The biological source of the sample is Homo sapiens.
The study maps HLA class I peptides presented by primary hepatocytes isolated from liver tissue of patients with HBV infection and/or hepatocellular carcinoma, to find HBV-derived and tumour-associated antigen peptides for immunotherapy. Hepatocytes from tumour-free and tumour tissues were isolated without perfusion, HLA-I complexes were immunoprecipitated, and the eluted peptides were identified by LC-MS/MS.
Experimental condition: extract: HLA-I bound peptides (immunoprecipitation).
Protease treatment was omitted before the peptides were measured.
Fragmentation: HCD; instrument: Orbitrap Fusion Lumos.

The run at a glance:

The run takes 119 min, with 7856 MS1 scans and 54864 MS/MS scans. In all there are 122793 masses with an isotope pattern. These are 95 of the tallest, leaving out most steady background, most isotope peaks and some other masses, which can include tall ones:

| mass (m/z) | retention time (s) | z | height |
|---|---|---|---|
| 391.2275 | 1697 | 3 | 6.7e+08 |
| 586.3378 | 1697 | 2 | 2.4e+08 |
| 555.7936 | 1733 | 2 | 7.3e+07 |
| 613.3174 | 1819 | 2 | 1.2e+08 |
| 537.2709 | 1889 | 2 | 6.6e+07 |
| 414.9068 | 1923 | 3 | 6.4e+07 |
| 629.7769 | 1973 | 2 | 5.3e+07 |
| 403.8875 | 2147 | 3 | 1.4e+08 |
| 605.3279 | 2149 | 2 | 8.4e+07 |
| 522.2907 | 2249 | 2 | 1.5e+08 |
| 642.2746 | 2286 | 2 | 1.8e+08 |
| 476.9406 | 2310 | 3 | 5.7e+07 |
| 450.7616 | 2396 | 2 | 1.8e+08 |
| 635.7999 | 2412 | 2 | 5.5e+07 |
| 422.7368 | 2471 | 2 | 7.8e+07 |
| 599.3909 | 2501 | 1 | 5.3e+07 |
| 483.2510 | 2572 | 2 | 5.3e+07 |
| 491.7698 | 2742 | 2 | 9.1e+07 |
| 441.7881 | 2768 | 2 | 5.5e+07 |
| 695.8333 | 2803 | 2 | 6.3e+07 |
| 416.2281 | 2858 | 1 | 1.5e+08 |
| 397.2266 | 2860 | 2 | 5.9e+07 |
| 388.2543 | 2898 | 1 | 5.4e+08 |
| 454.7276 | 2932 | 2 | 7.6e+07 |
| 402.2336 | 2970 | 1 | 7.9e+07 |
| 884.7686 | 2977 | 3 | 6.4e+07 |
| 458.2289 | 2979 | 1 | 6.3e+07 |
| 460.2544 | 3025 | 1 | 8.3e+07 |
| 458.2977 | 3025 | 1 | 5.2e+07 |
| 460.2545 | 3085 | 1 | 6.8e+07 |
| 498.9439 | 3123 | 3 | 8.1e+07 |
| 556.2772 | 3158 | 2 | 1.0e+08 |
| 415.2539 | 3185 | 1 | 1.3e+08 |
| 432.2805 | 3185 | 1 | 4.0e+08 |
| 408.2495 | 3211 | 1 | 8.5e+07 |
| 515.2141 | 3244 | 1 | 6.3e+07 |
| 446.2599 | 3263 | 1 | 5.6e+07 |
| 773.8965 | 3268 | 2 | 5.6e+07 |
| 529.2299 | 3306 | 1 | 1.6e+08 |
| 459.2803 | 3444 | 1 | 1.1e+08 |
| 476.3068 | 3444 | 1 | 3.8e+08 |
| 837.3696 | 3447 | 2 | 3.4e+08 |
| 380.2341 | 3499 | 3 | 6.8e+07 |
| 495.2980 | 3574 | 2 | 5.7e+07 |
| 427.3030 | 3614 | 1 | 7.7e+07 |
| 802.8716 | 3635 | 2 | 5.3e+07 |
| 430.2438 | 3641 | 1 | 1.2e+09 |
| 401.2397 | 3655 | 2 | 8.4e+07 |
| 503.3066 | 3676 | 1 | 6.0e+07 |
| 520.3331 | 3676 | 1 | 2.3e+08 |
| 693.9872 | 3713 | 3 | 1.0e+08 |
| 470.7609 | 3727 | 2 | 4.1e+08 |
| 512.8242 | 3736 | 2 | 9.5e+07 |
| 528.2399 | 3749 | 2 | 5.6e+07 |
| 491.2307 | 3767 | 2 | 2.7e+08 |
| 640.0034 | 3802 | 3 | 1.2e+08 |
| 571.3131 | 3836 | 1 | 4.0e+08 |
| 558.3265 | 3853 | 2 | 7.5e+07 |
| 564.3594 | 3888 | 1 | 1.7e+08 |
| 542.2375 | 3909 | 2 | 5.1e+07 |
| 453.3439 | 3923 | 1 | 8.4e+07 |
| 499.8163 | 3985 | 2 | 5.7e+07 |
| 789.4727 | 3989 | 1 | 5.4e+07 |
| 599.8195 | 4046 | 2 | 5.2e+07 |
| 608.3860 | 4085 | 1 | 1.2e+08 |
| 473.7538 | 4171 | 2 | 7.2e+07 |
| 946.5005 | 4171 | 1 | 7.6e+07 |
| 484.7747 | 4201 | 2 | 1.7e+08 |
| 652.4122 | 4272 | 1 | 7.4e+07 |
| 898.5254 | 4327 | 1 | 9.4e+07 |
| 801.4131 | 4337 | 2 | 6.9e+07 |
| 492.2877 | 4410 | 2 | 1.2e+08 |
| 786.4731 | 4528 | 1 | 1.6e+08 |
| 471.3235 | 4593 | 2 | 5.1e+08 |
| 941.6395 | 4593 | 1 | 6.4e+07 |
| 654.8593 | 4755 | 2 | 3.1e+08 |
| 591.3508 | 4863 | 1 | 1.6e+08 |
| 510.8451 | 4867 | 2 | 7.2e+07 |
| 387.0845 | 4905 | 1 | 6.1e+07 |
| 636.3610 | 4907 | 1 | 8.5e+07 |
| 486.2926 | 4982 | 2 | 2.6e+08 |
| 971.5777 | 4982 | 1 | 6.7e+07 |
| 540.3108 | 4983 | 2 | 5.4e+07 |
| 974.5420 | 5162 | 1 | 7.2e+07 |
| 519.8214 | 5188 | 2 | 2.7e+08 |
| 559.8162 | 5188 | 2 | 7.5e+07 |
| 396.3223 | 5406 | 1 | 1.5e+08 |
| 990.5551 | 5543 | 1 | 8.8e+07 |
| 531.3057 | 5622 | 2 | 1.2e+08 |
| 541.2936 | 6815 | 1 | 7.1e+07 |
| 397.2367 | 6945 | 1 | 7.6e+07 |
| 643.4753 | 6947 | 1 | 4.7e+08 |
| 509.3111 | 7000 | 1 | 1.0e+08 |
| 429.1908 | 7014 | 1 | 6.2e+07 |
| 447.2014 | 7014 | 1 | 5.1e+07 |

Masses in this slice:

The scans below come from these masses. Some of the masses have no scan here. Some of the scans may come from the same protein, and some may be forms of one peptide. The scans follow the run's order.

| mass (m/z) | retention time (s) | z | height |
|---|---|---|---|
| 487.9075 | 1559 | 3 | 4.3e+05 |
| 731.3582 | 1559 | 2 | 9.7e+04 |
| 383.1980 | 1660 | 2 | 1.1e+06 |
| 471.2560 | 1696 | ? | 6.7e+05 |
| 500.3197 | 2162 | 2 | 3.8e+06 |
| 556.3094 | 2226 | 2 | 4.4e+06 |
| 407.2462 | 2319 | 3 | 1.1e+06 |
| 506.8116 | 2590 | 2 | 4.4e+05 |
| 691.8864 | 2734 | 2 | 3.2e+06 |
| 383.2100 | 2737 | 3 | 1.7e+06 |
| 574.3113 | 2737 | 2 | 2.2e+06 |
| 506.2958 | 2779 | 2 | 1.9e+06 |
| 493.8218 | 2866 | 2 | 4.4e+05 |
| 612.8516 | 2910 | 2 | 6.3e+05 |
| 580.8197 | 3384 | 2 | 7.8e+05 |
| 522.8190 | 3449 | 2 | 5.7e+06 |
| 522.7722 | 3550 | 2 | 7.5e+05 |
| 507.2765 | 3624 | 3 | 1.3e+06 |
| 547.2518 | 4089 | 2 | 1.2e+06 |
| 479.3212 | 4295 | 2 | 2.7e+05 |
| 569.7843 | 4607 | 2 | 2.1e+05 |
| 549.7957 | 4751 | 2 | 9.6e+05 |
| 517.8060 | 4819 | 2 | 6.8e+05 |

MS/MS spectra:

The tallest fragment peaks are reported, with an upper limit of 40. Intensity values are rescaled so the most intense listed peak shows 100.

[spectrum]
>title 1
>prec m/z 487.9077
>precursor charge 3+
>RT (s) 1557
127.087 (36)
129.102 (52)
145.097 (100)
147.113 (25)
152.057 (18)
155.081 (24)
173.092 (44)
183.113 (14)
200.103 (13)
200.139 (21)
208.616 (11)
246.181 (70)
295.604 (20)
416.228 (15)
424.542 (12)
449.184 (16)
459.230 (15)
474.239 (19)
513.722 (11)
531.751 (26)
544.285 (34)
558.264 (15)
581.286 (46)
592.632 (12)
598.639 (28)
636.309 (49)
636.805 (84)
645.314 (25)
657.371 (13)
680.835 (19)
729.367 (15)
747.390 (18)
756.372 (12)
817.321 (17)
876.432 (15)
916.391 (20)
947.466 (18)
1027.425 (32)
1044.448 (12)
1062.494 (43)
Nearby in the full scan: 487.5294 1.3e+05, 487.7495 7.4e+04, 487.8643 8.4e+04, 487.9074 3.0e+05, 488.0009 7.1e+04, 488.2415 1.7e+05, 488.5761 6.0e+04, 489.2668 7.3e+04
Interpretation: TAQVDAEEKEDVK
Estimated confidence: near certain
Source protein: ATP synthase peripheral stalk subunit d, mitochondrial (ATP5PD, O75947)
Matched peaks: y1-H2O = 129.10, a2 = 145.10, y1 = 147.11, b2-H2O = 155.08, b2 = 173.09, internal-AQ = 200.10, y2 = 246.18, y8++ = 474.24, y9++ = 531.75, y10++ = 581.29, y11-H2O++ = 636.31, y11-NH3++ = 636.81, y11++ = 645.31, y12++ = 680.84, y6 = 747.39, y7 = 876.43, y8 = 947.47, y9 = 1062.49

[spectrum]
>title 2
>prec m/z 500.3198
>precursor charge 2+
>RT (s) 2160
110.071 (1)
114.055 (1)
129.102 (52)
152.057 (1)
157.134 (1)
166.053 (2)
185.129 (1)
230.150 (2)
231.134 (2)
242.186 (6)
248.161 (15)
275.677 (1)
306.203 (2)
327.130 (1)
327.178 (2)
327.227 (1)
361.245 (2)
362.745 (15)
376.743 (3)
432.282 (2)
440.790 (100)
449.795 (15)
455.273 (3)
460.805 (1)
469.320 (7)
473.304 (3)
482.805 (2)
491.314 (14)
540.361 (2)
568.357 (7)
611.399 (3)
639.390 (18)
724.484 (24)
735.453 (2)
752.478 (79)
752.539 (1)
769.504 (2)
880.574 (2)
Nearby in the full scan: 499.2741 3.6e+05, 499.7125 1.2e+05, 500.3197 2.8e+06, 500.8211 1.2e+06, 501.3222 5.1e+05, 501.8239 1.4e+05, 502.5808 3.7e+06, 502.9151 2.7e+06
Interpretation: (+42.01)-AGRKLALKT
Estimated confidence: near certain
Source protein: ATP synthase peripheral stalk subunit d, mitochondrial (ATP5PD, O75947)
Matched peaks: b1 = 114.06, internal-LA-CO = 157.13, internal-LA = 185.13, y2-H2O = 230.15, y2-NH3 = 231.13, internal-KL = 242.19, y2 = 248.16, b5-H2O++ = 275.68, b3 = 327.18, y3 = 361.25, b7++ = 376.74, y4 = 432.28, b8++ = 440.79, b4 = 455.27, precursor-H2O++ = 491.31, a5 = 540.36, b5 = 568.36, a6 = 611.40, b6 = 639.39, a7 = 724.48, b7-NH3 = 735.45, b7 = 752.48, b8 = 880.57

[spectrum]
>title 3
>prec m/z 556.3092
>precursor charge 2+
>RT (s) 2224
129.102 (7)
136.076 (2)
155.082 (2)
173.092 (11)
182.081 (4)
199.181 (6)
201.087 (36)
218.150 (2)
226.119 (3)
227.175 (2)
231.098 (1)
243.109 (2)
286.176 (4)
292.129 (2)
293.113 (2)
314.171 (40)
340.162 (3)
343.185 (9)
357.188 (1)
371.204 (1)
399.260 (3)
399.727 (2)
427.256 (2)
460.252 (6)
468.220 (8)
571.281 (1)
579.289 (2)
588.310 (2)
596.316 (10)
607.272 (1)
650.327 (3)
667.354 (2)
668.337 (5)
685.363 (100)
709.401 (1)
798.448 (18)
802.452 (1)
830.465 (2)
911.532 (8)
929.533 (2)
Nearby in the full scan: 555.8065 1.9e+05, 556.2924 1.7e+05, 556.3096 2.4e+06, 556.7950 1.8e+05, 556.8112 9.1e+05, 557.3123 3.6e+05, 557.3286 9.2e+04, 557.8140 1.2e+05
Interpretation: AEIIPQNQKA
Estimated confidence: near certain
Source protein: ATP synthase peripheral stalk subunit d, mitochondrial (ATP5PD, O75947)
Matched peaks: a2 = 173.09, internal-II-CO = 199.18, b2 = 201.09, y2 = 218.15, internal-PQ = 226.12, internal-II = 227.18, internal-QN = 243.11, a3 = 286.18, b3 = 314.17, internal-PQN = 340.16, y6++ = 343.19, internal-NQK = 371.20, a4 = 399.26, y7++ = 399.73, b4 = 427.26, y4 = 460.25, internal-PQNQ = 468.22, y5-NH3 = 571.28, y5 = 588.31, internal-PQNQK = 596.32, y6-NH3 = 668.34, y6 = 685.36, y7 = 798.45, y8 = 911.53

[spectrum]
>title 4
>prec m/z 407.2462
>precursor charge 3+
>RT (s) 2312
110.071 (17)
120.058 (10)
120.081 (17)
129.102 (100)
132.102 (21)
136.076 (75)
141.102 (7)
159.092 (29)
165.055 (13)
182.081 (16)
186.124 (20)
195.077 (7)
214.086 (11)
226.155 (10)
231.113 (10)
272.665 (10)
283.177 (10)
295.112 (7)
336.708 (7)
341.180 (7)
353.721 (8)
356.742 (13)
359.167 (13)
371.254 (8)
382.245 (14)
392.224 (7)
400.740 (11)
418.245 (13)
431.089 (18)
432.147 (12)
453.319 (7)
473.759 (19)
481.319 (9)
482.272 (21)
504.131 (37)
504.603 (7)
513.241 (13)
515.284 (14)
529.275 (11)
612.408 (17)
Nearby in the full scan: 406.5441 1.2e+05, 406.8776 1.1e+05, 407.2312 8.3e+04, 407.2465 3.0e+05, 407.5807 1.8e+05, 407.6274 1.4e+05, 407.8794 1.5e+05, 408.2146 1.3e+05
Interpretation: GKFM(+15.99)KPGKVVL
Estimated confidence: very likely
Source protein: Large ribosomal subunit protein eL27 (RPL27, P61353)
Matched peaks: F immonium = 120.08, y1 = 132.10, b2 = 186.12, y6 = 612.41

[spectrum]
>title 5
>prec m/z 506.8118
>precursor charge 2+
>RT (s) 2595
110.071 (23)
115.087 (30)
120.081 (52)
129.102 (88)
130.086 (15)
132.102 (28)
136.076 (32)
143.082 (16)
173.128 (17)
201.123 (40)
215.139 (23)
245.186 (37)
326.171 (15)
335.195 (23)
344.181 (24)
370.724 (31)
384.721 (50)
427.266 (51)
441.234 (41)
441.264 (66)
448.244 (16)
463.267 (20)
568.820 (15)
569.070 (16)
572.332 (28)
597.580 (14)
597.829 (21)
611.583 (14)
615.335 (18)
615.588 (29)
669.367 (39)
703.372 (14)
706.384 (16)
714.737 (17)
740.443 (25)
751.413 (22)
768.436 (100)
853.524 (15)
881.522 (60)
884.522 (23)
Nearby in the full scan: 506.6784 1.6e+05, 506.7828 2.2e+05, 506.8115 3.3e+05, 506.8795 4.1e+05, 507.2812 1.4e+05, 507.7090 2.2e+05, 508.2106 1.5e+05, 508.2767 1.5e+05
Interpretation: KVGLNQQLL
Estimated confidence: likely
Runners-up: KTRPGEVLI [long shot]
Different peptides fit this precursor.
Source protein: Centrosome-associated protein CEP250 (CEP250, Q9BV73), if the peptide is right
Matched peaks (first sequence): y1 = 132.10, y2 = 245.19, b7++ = 384.72, b8++ = 441.26, a7 = 740.44, b7-NH3 = 751.41, b7 = 768.44, a8 = 853.52, b8 = 881.52, y8 = 884.52

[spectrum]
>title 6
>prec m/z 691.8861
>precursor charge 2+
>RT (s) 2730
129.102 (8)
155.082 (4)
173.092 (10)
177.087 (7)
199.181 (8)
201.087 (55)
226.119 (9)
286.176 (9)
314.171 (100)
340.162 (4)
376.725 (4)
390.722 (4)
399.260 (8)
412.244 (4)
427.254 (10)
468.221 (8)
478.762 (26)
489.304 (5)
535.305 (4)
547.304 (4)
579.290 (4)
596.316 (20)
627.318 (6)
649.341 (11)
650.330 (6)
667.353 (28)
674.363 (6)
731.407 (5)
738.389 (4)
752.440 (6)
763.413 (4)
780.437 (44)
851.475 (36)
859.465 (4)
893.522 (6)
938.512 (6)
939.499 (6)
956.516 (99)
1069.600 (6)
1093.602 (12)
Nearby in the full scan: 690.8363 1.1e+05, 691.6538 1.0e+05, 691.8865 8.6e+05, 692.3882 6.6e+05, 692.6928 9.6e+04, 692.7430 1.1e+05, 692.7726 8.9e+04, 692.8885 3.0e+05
Compared with scan 3, the neutral mass is about 271.15 Da heavier. The peaks in common include scan 3's b2, b3 and b4. Shifted by that mass, divided by the ion's charge: that scan's y2 to 489.30 (y5 here), y4 to 731.41 (y7 here), y5 to 859.47 (y8 here), y6 to 956.52 (y9 here), y6++ to 478.76 (y9++ here).
Interpretation: AEIIPQNQKAIAS
Estimated confidence: near certain
Source protein: ATP synthase peripheral stalk subunit d, mitochondrial (ATP5PD, O75947)
Matched peaks: a2 = 173.09, y2 = 177.09, b2 = 201.09, internal-PQ = 226.12, a3 = 286.18, b3 = 314.17, internal-PQN = 340.16, a4 = 399.26, b4 = 427.25, internal-PQNQ = 468.22, y9++ = 478.76, y5 = 489.30, y10++ = 535.31, b10++ = 547.30, internal-PQNQK = 596.32, internal-PQNQKA = 667.35, y7 = 731.41, y8 = 859.47, y9-H2O = 938.51, y9 = 956.52, y10 = 1069.60, b10 = 1093.60

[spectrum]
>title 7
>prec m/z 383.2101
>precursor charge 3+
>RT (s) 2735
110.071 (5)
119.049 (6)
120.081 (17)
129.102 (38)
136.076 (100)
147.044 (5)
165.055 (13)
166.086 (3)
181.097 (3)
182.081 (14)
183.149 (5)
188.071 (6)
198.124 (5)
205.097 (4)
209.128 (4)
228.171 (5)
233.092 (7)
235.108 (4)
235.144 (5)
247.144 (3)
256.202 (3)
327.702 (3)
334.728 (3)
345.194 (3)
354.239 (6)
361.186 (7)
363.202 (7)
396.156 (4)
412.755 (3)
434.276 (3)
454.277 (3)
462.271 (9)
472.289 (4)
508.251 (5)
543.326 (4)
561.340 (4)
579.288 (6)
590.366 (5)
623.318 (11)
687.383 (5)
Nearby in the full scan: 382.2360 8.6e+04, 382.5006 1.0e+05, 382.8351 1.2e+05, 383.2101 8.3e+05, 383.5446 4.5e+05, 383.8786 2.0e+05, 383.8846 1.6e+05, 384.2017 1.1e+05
Interpretation: KSFVKVYNY
Estimated confidence: near certain
Source protein: Large ribosomal subunit protein eL27 (RPL27, P61353)
Matched peaks: F immonium = 120.08, Y immonium = 136.08, y1 = 182.08, b2-H2O = 198.12, internal-VK = 228.17, internal-SF = 235.11, internal-FV = 247.14, b3-H2O = 345.19, b3 = 363.20, a4 = 434.28, b4 = 462.27, b5 = 590.37

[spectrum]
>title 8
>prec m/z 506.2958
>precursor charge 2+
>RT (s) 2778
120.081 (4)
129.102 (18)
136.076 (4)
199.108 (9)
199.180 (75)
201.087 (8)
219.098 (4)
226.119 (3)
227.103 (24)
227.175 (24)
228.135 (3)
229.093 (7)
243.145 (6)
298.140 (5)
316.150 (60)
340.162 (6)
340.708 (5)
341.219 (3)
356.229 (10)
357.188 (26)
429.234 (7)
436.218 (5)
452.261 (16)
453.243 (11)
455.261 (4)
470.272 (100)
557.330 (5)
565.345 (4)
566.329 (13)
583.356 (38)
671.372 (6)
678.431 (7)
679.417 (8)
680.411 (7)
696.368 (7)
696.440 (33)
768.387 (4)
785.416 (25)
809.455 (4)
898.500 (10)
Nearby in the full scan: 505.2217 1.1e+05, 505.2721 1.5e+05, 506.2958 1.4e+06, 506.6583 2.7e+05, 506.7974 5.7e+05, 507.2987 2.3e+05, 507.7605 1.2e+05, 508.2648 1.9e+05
Interpretation: ILNNKIPEA
Estimated confidence: near certain
Source protein: Spatacsin (SPG11, Q96JI7)
Matched peaks: internal-PE-CO = 199.11, a2 = 199.18, y2-H2O = 201.09, y2 = 219.10, internal-PE = 227.10, b2 = 227.18, internal-LN = 228.14, internal-NN = 229.09, internal-NK = 243.15, y3-H2O = 298.14, y3 = 316.15, b3 = 341.22, internal-NKI = 356.23, internal-NNK = 357.19, y4 = 429.23, b4 = 455.26, internal-LNNK = 470.27, y5 = 557.33, b5-H2O = 565.35, b5-NH3 = 566.33, b5 = 583.36, y6 = 671.37, b6-H2O = 678.43, b6-NH3 = 679.42, b6 = 696.44, y7-NH3 = 768.39, y7 = 785.42, y8 = 898.50

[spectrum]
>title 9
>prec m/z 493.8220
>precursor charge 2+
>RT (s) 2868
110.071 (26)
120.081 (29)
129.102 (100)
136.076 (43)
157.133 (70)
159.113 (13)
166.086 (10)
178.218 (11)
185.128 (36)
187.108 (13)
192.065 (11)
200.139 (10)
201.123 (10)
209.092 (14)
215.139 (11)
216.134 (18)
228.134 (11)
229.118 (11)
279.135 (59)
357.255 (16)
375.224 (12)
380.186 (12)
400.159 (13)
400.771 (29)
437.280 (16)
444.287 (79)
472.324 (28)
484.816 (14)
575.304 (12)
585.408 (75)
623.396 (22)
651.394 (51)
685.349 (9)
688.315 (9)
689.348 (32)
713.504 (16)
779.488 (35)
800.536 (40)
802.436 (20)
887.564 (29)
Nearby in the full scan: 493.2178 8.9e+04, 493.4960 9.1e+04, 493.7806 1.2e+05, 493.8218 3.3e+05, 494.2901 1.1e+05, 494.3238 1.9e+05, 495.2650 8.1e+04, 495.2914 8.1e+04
Interpretation: VSSKILRAI
Estimated confidence: near certain
Source protein: Phosphopentomutase (PGM2, Q96G03)
Matched peaks: a2 = 159.11, y2-H2O = 185.13, b2 = 187.11, y6++ = 357.26, y7++ = 400.77, y8++ = 444.29, y4 = 472.32, precursor-H2O++ = 484.82, y5 = 585.41, y6 = 713.50, y7 = 800.54, y8 = 887.56

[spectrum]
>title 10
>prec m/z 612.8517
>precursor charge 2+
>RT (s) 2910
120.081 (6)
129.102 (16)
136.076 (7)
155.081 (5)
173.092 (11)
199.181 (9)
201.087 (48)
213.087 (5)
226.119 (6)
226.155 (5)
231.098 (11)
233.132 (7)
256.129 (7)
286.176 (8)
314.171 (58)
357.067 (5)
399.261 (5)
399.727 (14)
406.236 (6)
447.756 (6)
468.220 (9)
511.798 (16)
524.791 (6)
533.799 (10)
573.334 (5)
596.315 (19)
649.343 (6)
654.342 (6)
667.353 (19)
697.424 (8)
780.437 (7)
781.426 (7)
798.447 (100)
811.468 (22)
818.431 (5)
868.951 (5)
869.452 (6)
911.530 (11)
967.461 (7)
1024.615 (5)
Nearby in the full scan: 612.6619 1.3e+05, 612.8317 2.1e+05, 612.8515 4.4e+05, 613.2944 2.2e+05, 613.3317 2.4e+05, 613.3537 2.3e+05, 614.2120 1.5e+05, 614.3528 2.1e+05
Against scan 3, the neutral mass is about 113.09 Da heavier. Recurring here: scan 3's b2 and b3. Shifted by that mass, divided by the ion's charge: that scan's y4 to 573.33 (y5 here), y6 to 798.45 (y7 here), y6++ to 399.73 (y7++ here), y7 to 911.53 (y8 here), y8 to 1024.62 (y9 here).
Interpretation: AEIIPQNQKAI
Estimated confidence: very likely
Source protein: ATP synthase peripheral stalk subunit d, mitochondrial (ATP5PD, O75947)
Matched peaks: a2 = 173.09, b2 = 201.09, internal-PQ = 226.12, a3 = 286.18, b3 = 314.17, y7++ = 399.73, y8-NH3++ = 447.76, internal-PQNQ = 468.22, y5 = 573.33, internal-PQNQK = 596.32, internal-PQNQKA = 667.35, y7-NH3 = 781.43, y7 = 798.45, y8 = 911.53, y9 = 1024.62

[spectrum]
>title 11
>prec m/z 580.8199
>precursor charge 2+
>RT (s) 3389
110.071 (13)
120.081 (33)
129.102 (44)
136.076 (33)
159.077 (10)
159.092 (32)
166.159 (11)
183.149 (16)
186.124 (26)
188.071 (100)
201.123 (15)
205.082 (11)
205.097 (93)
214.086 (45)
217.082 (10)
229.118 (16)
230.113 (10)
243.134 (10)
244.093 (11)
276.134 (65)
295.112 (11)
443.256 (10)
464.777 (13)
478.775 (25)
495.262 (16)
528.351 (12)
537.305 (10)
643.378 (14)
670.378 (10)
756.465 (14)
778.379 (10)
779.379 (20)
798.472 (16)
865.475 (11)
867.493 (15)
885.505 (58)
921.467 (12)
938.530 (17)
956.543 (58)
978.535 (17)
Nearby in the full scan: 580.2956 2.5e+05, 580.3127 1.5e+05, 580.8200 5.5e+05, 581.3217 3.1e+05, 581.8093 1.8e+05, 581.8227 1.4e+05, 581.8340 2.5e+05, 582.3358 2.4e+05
Interpretation: ASKKLDLEAW
Estimated confidence: near certain
Source protein: Serine--tRNA ligase, cytoplasmic (SARS1, P49591)
Matched peaks: b2 = 159.08, W immonium = 159.09, internal-LD-CO = 201.12, y1 = 205.10, internal-LD = 229.12, internal-LE = 243.13, y2 = 276.13, b8++ = 443.26, b9++ = 478.78, b5 = 528.35, b6 = 643.38, b7 = 756.47, b8-H2O = 867.49, b8 = 885.51, b9-H2O = 938.53, b9 = 956.54

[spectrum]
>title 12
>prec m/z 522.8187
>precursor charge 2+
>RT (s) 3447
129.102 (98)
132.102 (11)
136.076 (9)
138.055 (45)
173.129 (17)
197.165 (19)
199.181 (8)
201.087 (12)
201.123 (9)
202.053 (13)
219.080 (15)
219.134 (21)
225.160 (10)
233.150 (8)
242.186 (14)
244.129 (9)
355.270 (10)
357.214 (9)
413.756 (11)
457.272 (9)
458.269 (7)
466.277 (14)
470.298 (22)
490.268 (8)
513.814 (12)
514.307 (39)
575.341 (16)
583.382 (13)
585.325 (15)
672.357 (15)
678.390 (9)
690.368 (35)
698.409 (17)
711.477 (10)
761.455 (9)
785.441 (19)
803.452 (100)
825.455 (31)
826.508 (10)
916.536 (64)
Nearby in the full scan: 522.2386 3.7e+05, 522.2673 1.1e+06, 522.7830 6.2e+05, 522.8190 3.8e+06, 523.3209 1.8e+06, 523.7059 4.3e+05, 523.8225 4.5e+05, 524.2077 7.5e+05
Interpretation: KLIDKLDSL
Estimated confidence: near certain
Source protein: Dedicator of cytokinesis protein 4 (DOCK4, Q8N1I0)
Matched peaks: y1 = 132.10, y2-H2O = 201.12, y2 = 219.13, b2-NH3 = 225.16, b2 = 242.19, internal-DK = 244.13, b3 = 355.27, internal-IDK = 357.21, b7++ = 413.76, b8++ = 457.27, b4 = 470.30, precursor-H2O++ = 513.81, precursor-NH3++ = 514.31, y5 = 575.34, y6-H2O = 672.36, y6 = 690.37, b6 = 711.48, y7-H2O = 785.44, y7 = 803.45, b7 = 826.51, y8 = 916.54

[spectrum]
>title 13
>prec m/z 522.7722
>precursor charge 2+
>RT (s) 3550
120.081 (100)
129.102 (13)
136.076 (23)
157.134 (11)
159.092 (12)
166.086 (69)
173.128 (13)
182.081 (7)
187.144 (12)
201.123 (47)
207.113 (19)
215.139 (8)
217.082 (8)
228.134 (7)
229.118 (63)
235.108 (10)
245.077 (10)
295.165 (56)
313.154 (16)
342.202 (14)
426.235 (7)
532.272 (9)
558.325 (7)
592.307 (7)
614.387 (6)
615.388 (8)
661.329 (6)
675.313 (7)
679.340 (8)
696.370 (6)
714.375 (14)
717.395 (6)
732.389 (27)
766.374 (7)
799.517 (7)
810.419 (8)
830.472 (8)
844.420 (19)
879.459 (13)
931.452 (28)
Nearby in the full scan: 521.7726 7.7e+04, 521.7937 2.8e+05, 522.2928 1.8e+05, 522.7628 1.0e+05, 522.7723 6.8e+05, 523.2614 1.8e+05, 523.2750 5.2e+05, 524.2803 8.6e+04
Interpretation: ISSKAASSFF
Estimated confidence: near certain
Source protein: Spatacsin (SPG11, Q96JI7)
Matched peaks: F immonium = 120.08, y1 = 166.09, a2 = 173.13, b2 = 201.12, internal-SF-CO = 207.11, internal-SF = 235.11, y2 = 313.15, b6 = 558.33, b8-H2O = 714.38, b8 = 732.39, y8 = 844.42, b9 = 879.46, y9 = 931.45

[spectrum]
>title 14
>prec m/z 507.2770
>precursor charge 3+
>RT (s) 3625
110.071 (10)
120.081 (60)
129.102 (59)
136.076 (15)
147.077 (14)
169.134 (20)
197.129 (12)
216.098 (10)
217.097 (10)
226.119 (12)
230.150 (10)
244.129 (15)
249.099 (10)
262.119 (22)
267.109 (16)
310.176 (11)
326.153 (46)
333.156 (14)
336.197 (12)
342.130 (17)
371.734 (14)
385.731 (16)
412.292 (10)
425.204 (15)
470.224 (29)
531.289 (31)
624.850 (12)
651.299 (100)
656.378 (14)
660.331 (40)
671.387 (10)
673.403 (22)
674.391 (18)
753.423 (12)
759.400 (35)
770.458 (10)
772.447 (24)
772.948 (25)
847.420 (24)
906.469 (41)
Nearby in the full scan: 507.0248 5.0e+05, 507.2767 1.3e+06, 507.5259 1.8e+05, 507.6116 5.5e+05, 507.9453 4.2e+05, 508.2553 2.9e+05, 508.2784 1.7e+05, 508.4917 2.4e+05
Interpretation: FNALKVPVPEDKY
Estimated confidence: near certain
Source protein: ATP synthase peripheral stalk subunit d, mitochondrial (ATP5PD, O75947)
Matched peaks: F immonium = 120.08, Y immonium = 136.08, y2-NH3++ = 147.08, internal-VP-CO = 169.13, internal-VP = 197.13, internal-DK = 244.13, b2 = 262.12, y2 = 310.18, y5++ = 326.15, b3 = 333.16, internal-PED = 342.13, b7++ = 385.73, internal-ALKV = 412.29, y3 = 425.20, internal-PEDK = 470.22, y5 = 651.30, b6-NH3 = 656.38, b6 = 673.40, b7-NH3 = 753.42, b7 = 770.46, y7 = 847.42

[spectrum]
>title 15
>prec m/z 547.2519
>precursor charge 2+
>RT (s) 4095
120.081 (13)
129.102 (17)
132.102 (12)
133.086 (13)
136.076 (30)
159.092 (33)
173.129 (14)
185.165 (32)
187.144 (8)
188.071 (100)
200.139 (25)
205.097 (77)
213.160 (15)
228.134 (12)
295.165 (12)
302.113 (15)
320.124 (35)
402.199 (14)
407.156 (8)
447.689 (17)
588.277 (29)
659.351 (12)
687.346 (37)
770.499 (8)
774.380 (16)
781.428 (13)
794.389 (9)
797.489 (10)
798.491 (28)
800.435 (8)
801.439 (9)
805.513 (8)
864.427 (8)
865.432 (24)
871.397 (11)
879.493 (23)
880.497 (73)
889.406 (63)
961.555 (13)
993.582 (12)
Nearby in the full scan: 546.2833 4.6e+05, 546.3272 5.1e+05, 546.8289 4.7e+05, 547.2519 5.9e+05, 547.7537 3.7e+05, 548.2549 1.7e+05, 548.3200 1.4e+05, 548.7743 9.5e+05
Interpretation: KSADWVSDW
Estimated confidence: near certain
Source protein: BCL2/adenovirus E1B 19 kDa protein-interacting protein 3-like (BNIP3L, O60238)
Matched peaks: W immonium = 159.09, y1 = 205.10, y2-H2O = 302.11, y2 = 320.12, b4 = 402.20, y3 = 407.16, b5 = 588.28, a6 = 659.35, b6 = 687.35, b7 = 774.38, b8-H2O = 871.40, b8 = 889.41

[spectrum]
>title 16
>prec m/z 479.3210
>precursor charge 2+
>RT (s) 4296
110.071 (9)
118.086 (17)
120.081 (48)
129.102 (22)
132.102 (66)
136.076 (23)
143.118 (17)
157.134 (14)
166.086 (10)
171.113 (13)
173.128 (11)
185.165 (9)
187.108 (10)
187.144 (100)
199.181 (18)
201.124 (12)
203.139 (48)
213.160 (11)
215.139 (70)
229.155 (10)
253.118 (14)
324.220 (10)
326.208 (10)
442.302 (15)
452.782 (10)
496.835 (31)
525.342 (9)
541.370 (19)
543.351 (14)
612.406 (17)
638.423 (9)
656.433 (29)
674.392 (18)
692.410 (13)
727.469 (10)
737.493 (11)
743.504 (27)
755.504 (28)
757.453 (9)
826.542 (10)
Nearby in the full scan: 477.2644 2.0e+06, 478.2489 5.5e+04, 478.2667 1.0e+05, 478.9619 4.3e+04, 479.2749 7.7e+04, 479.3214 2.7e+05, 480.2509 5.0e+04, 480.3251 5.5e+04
Interpretation: TLTKVLVAL
Estimated confidence: near certain
Source protein: c-Myc-binding protein (MYCBP, Q99417)
Matched peaks: y1 = 132.10, internal-VA-CO = 143.12, internal-VA = 171.11, internal-VL-CO = 185.17, a2 = 187.14, y2 = 203.14, internal-VL = 213.16, b2 = 215.14, internal-LTKV = 442.30, b5-H2O = 525.34, b5 = 543.35, b6-H2O = 638.42, b6 = 656.43, b7-H2O = 737.49, y7 = 743.50, b7 = 755.50, b8 = 826.54

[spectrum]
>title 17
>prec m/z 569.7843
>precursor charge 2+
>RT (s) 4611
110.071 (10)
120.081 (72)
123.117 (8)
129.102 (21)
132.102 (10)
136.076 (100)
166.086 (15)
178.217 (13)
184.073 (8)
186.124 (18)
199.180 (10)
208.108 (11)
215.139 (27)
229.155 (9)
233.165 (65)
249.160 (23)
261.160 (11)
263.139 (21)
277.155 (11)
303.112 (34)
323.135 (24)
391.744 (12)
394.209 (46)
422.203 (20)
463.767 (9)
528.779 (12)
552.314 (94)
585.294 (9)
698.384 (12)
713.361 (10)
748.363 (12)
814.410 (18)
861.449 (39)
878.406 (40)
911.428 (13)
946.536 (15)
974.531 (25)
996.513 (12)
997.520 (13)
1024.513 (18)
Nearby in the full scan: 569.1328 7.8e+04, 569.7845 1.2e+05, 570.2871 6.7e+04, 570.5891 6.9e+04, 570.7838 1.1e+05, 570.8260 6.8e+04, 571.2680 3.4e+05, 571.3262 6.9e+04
Interpretation: FIDSFLIHM(+15.99)
Estimated confidence: very likely
Source protein: Cytochrome P450 2A7 (CYP2A7, P20853)
Matched peaks: H immonium = 110.07, F immonium = 120.08, a2 = 233.17, b2 = 261.16, y2 = 303.11, y7-CH4SO = 814.41, y7 = 878.41

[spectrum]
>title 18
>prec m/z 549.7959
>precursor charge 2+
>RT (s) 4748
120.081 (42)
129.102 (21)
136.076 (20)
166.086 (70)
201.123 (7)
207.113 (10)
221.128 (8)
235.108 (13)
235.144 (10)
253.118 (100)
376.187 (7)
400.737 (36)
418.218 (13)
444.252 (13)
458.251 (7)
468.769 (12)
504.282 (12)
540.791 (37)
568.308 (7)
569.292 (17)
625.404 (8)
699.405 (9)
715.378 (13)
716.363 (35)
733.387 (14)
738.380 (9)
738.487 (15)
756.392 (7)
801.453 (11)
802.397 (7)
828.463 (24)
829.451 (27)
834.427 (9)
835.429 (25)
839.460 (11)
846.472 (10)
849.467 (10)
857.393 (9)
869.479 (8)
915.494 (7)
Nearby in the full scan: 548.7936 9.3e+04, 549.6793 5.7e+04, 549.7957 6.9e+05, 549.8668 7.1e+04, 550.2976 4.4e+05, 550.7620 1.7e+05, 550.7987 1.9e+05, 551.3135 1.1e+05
Interpretation: QTLKDFISF
Estimated confidence: near certain
Source protein: Dedicator of cytokinesis protein 4 (DOCK4, Q8N1I0)
Matched peaks: F immonium = 120.08, y1 = 166.09, internal-IS = 201.12, y2-H2O = 235.11, y2 = 253.12, internal-DFI = 376.19, b8-H2O++ = 458.25, internal-LKDF = 504.28, precursor-H2O++ = 540.79, b5-H2O = 568.31, b5-NH3 = 569.29, b6-H2O = 715.38, b6-NH3 = 716.36, b6 = 733.39, y6-H2O = 738.38, y6 = 756.39, b7-H2O = 828.46, b7-NH3 = 829.45, b7 = 846.47, y7 = 869.48, b8-H2O = 915.49

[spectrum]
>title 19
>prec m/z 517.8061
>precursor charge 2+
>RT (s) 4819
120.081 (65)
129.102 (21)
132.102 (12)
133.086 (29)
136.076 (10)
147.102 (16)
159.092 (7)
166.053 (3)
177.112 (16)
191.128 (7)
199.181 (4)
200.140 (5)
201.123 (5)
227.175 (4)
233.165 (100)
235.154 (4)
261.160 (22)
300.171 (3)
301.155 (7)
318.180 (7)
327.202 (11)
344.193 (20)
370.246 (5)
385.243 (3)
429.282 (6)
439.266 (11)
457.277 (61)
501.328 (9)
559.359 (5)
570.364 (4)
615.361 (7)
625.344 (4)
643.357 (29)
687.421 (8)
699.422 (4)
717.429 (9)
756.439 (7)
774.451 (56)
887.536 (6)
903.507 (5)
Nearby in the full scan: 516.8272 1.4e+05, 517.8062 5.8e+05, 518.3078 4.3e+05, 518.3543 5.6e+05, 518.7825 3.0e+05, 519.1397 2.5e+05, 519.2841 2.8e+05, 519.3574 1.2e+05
Interpretation: FLSGAKIWL
Estimated confidence: near certain
Source protein: Myotubularin-related protein 10 (MTMR10, Q9NXD2)
Matched peaks: F immonium = 120.08, y1 = 132.10, W immonium = 159.09, internal-AK = 200.14, internal-LS = 201.12, a2 = 233.17, b2 = 261.16, y2-H2O = 300.17, y2 = 318.18, internal-SGAK = 344.19, internal-GAKI = 370.25, y4 = 559.36, y6 = 687.42, b7-H2O = 699.42, b7 = 717.43, y7-H2O = 756.44, y7 = 774.45, y8 = 887.54, b8 = 903.51

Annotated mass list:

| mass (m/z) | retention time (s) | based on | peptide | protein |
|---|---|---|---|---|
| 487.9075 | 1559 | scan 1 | TAQVDAEEKEDVK | ATP5PD |
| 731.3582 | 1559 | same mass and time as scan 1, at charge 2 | TAQVDAEEKEDVK | ATP5PD |
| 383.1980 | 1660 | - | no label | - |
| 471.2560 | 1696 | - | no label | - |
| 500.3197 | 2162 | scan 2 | (+42.01)-AGRKLALKT | ATP5PD |
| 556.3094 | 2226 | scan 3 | AEIIPQNQKA | ATP5PD |
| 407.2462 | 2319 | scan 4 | GKFM(+15.99)KPGKVVL | RPL27 |
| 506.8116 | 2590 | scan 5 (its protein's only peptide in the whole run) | KVGLNQQLL (uncertain) | CEP250, if the peptide is right (rests on one peptide) |
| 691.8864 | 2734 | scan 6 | AEIIPQNQKAIAS | ATP5PD |
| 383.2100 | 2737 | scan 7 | KSFVKVYNY | RPL27 |
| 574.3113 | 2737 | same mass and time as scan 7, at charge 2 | KSFVKVYNY | RPL27 |
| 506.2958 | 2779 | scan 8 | ILNNKIPEA | SPG11 |
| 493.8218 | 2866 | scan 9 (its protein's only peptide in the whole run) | VSSKILRAI | PGM2 (rests on one peptide) |
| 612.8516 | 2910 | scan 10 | AEIIPQNQKAI | ATP5PD |
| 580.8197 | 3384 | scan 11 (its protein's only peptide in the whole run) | ASKKLDLEAW | SARS1 (rests on one peptide) |
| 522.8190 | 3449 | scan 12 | KLIDKLDSL | DOCK4 |
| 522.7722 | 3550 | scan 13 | ISSKAASSFF | SPG11 |
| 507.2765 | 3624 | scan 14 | FNALKVPVPEDKY | ATP5PD |
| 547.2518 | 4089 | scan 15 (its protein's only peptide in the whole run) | KSADWVSDW | BNIP3L (rests on one peptide) |
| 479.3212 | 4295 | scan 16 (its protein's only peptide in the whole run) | TLTKVLVAL | MYCBP (rests on one peptide) |
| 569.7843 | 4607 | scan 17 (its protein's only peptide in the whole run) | FIDSFLIHM(+15.99) | CYP2A7 (rests on one peptide) |
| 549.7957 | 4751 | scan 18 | QTLKDFISF | DOCK4 |
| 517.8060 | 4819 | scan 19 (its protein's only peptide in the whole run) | FLSGAKIWL | MTMR10 (rests on one peptide) |

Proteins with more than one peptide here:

- Scans 1, 2, 3, 6, 10 and 14: 6 peptides of ATP synthase peripheral stalk subunit d, mitochondrial (ATP5PD, O75947). These scans cover residues 2-10, 17-29 and 74-99 of its 161 residues.
- Scans 4 and 7: 2 peptides of Large ribosomal subunit protein eL27 (RPL27, P61353). These scans cover residues 2-12 and 69-77 of its 136 residues.
- Scans 8 and 13: 2 peptides of Spatacsin (SPG11, Q96JI7). These scans cover residues 696-704 and 1743-1752 of its 2443 residues.
- Scans 12 and 18: 2 peptides of Dedicator of cytokinesis protein 4 (DOCK4, Q8N1I0). These scans cover residues 436-444 and 1109-1117 of its 1966 residues.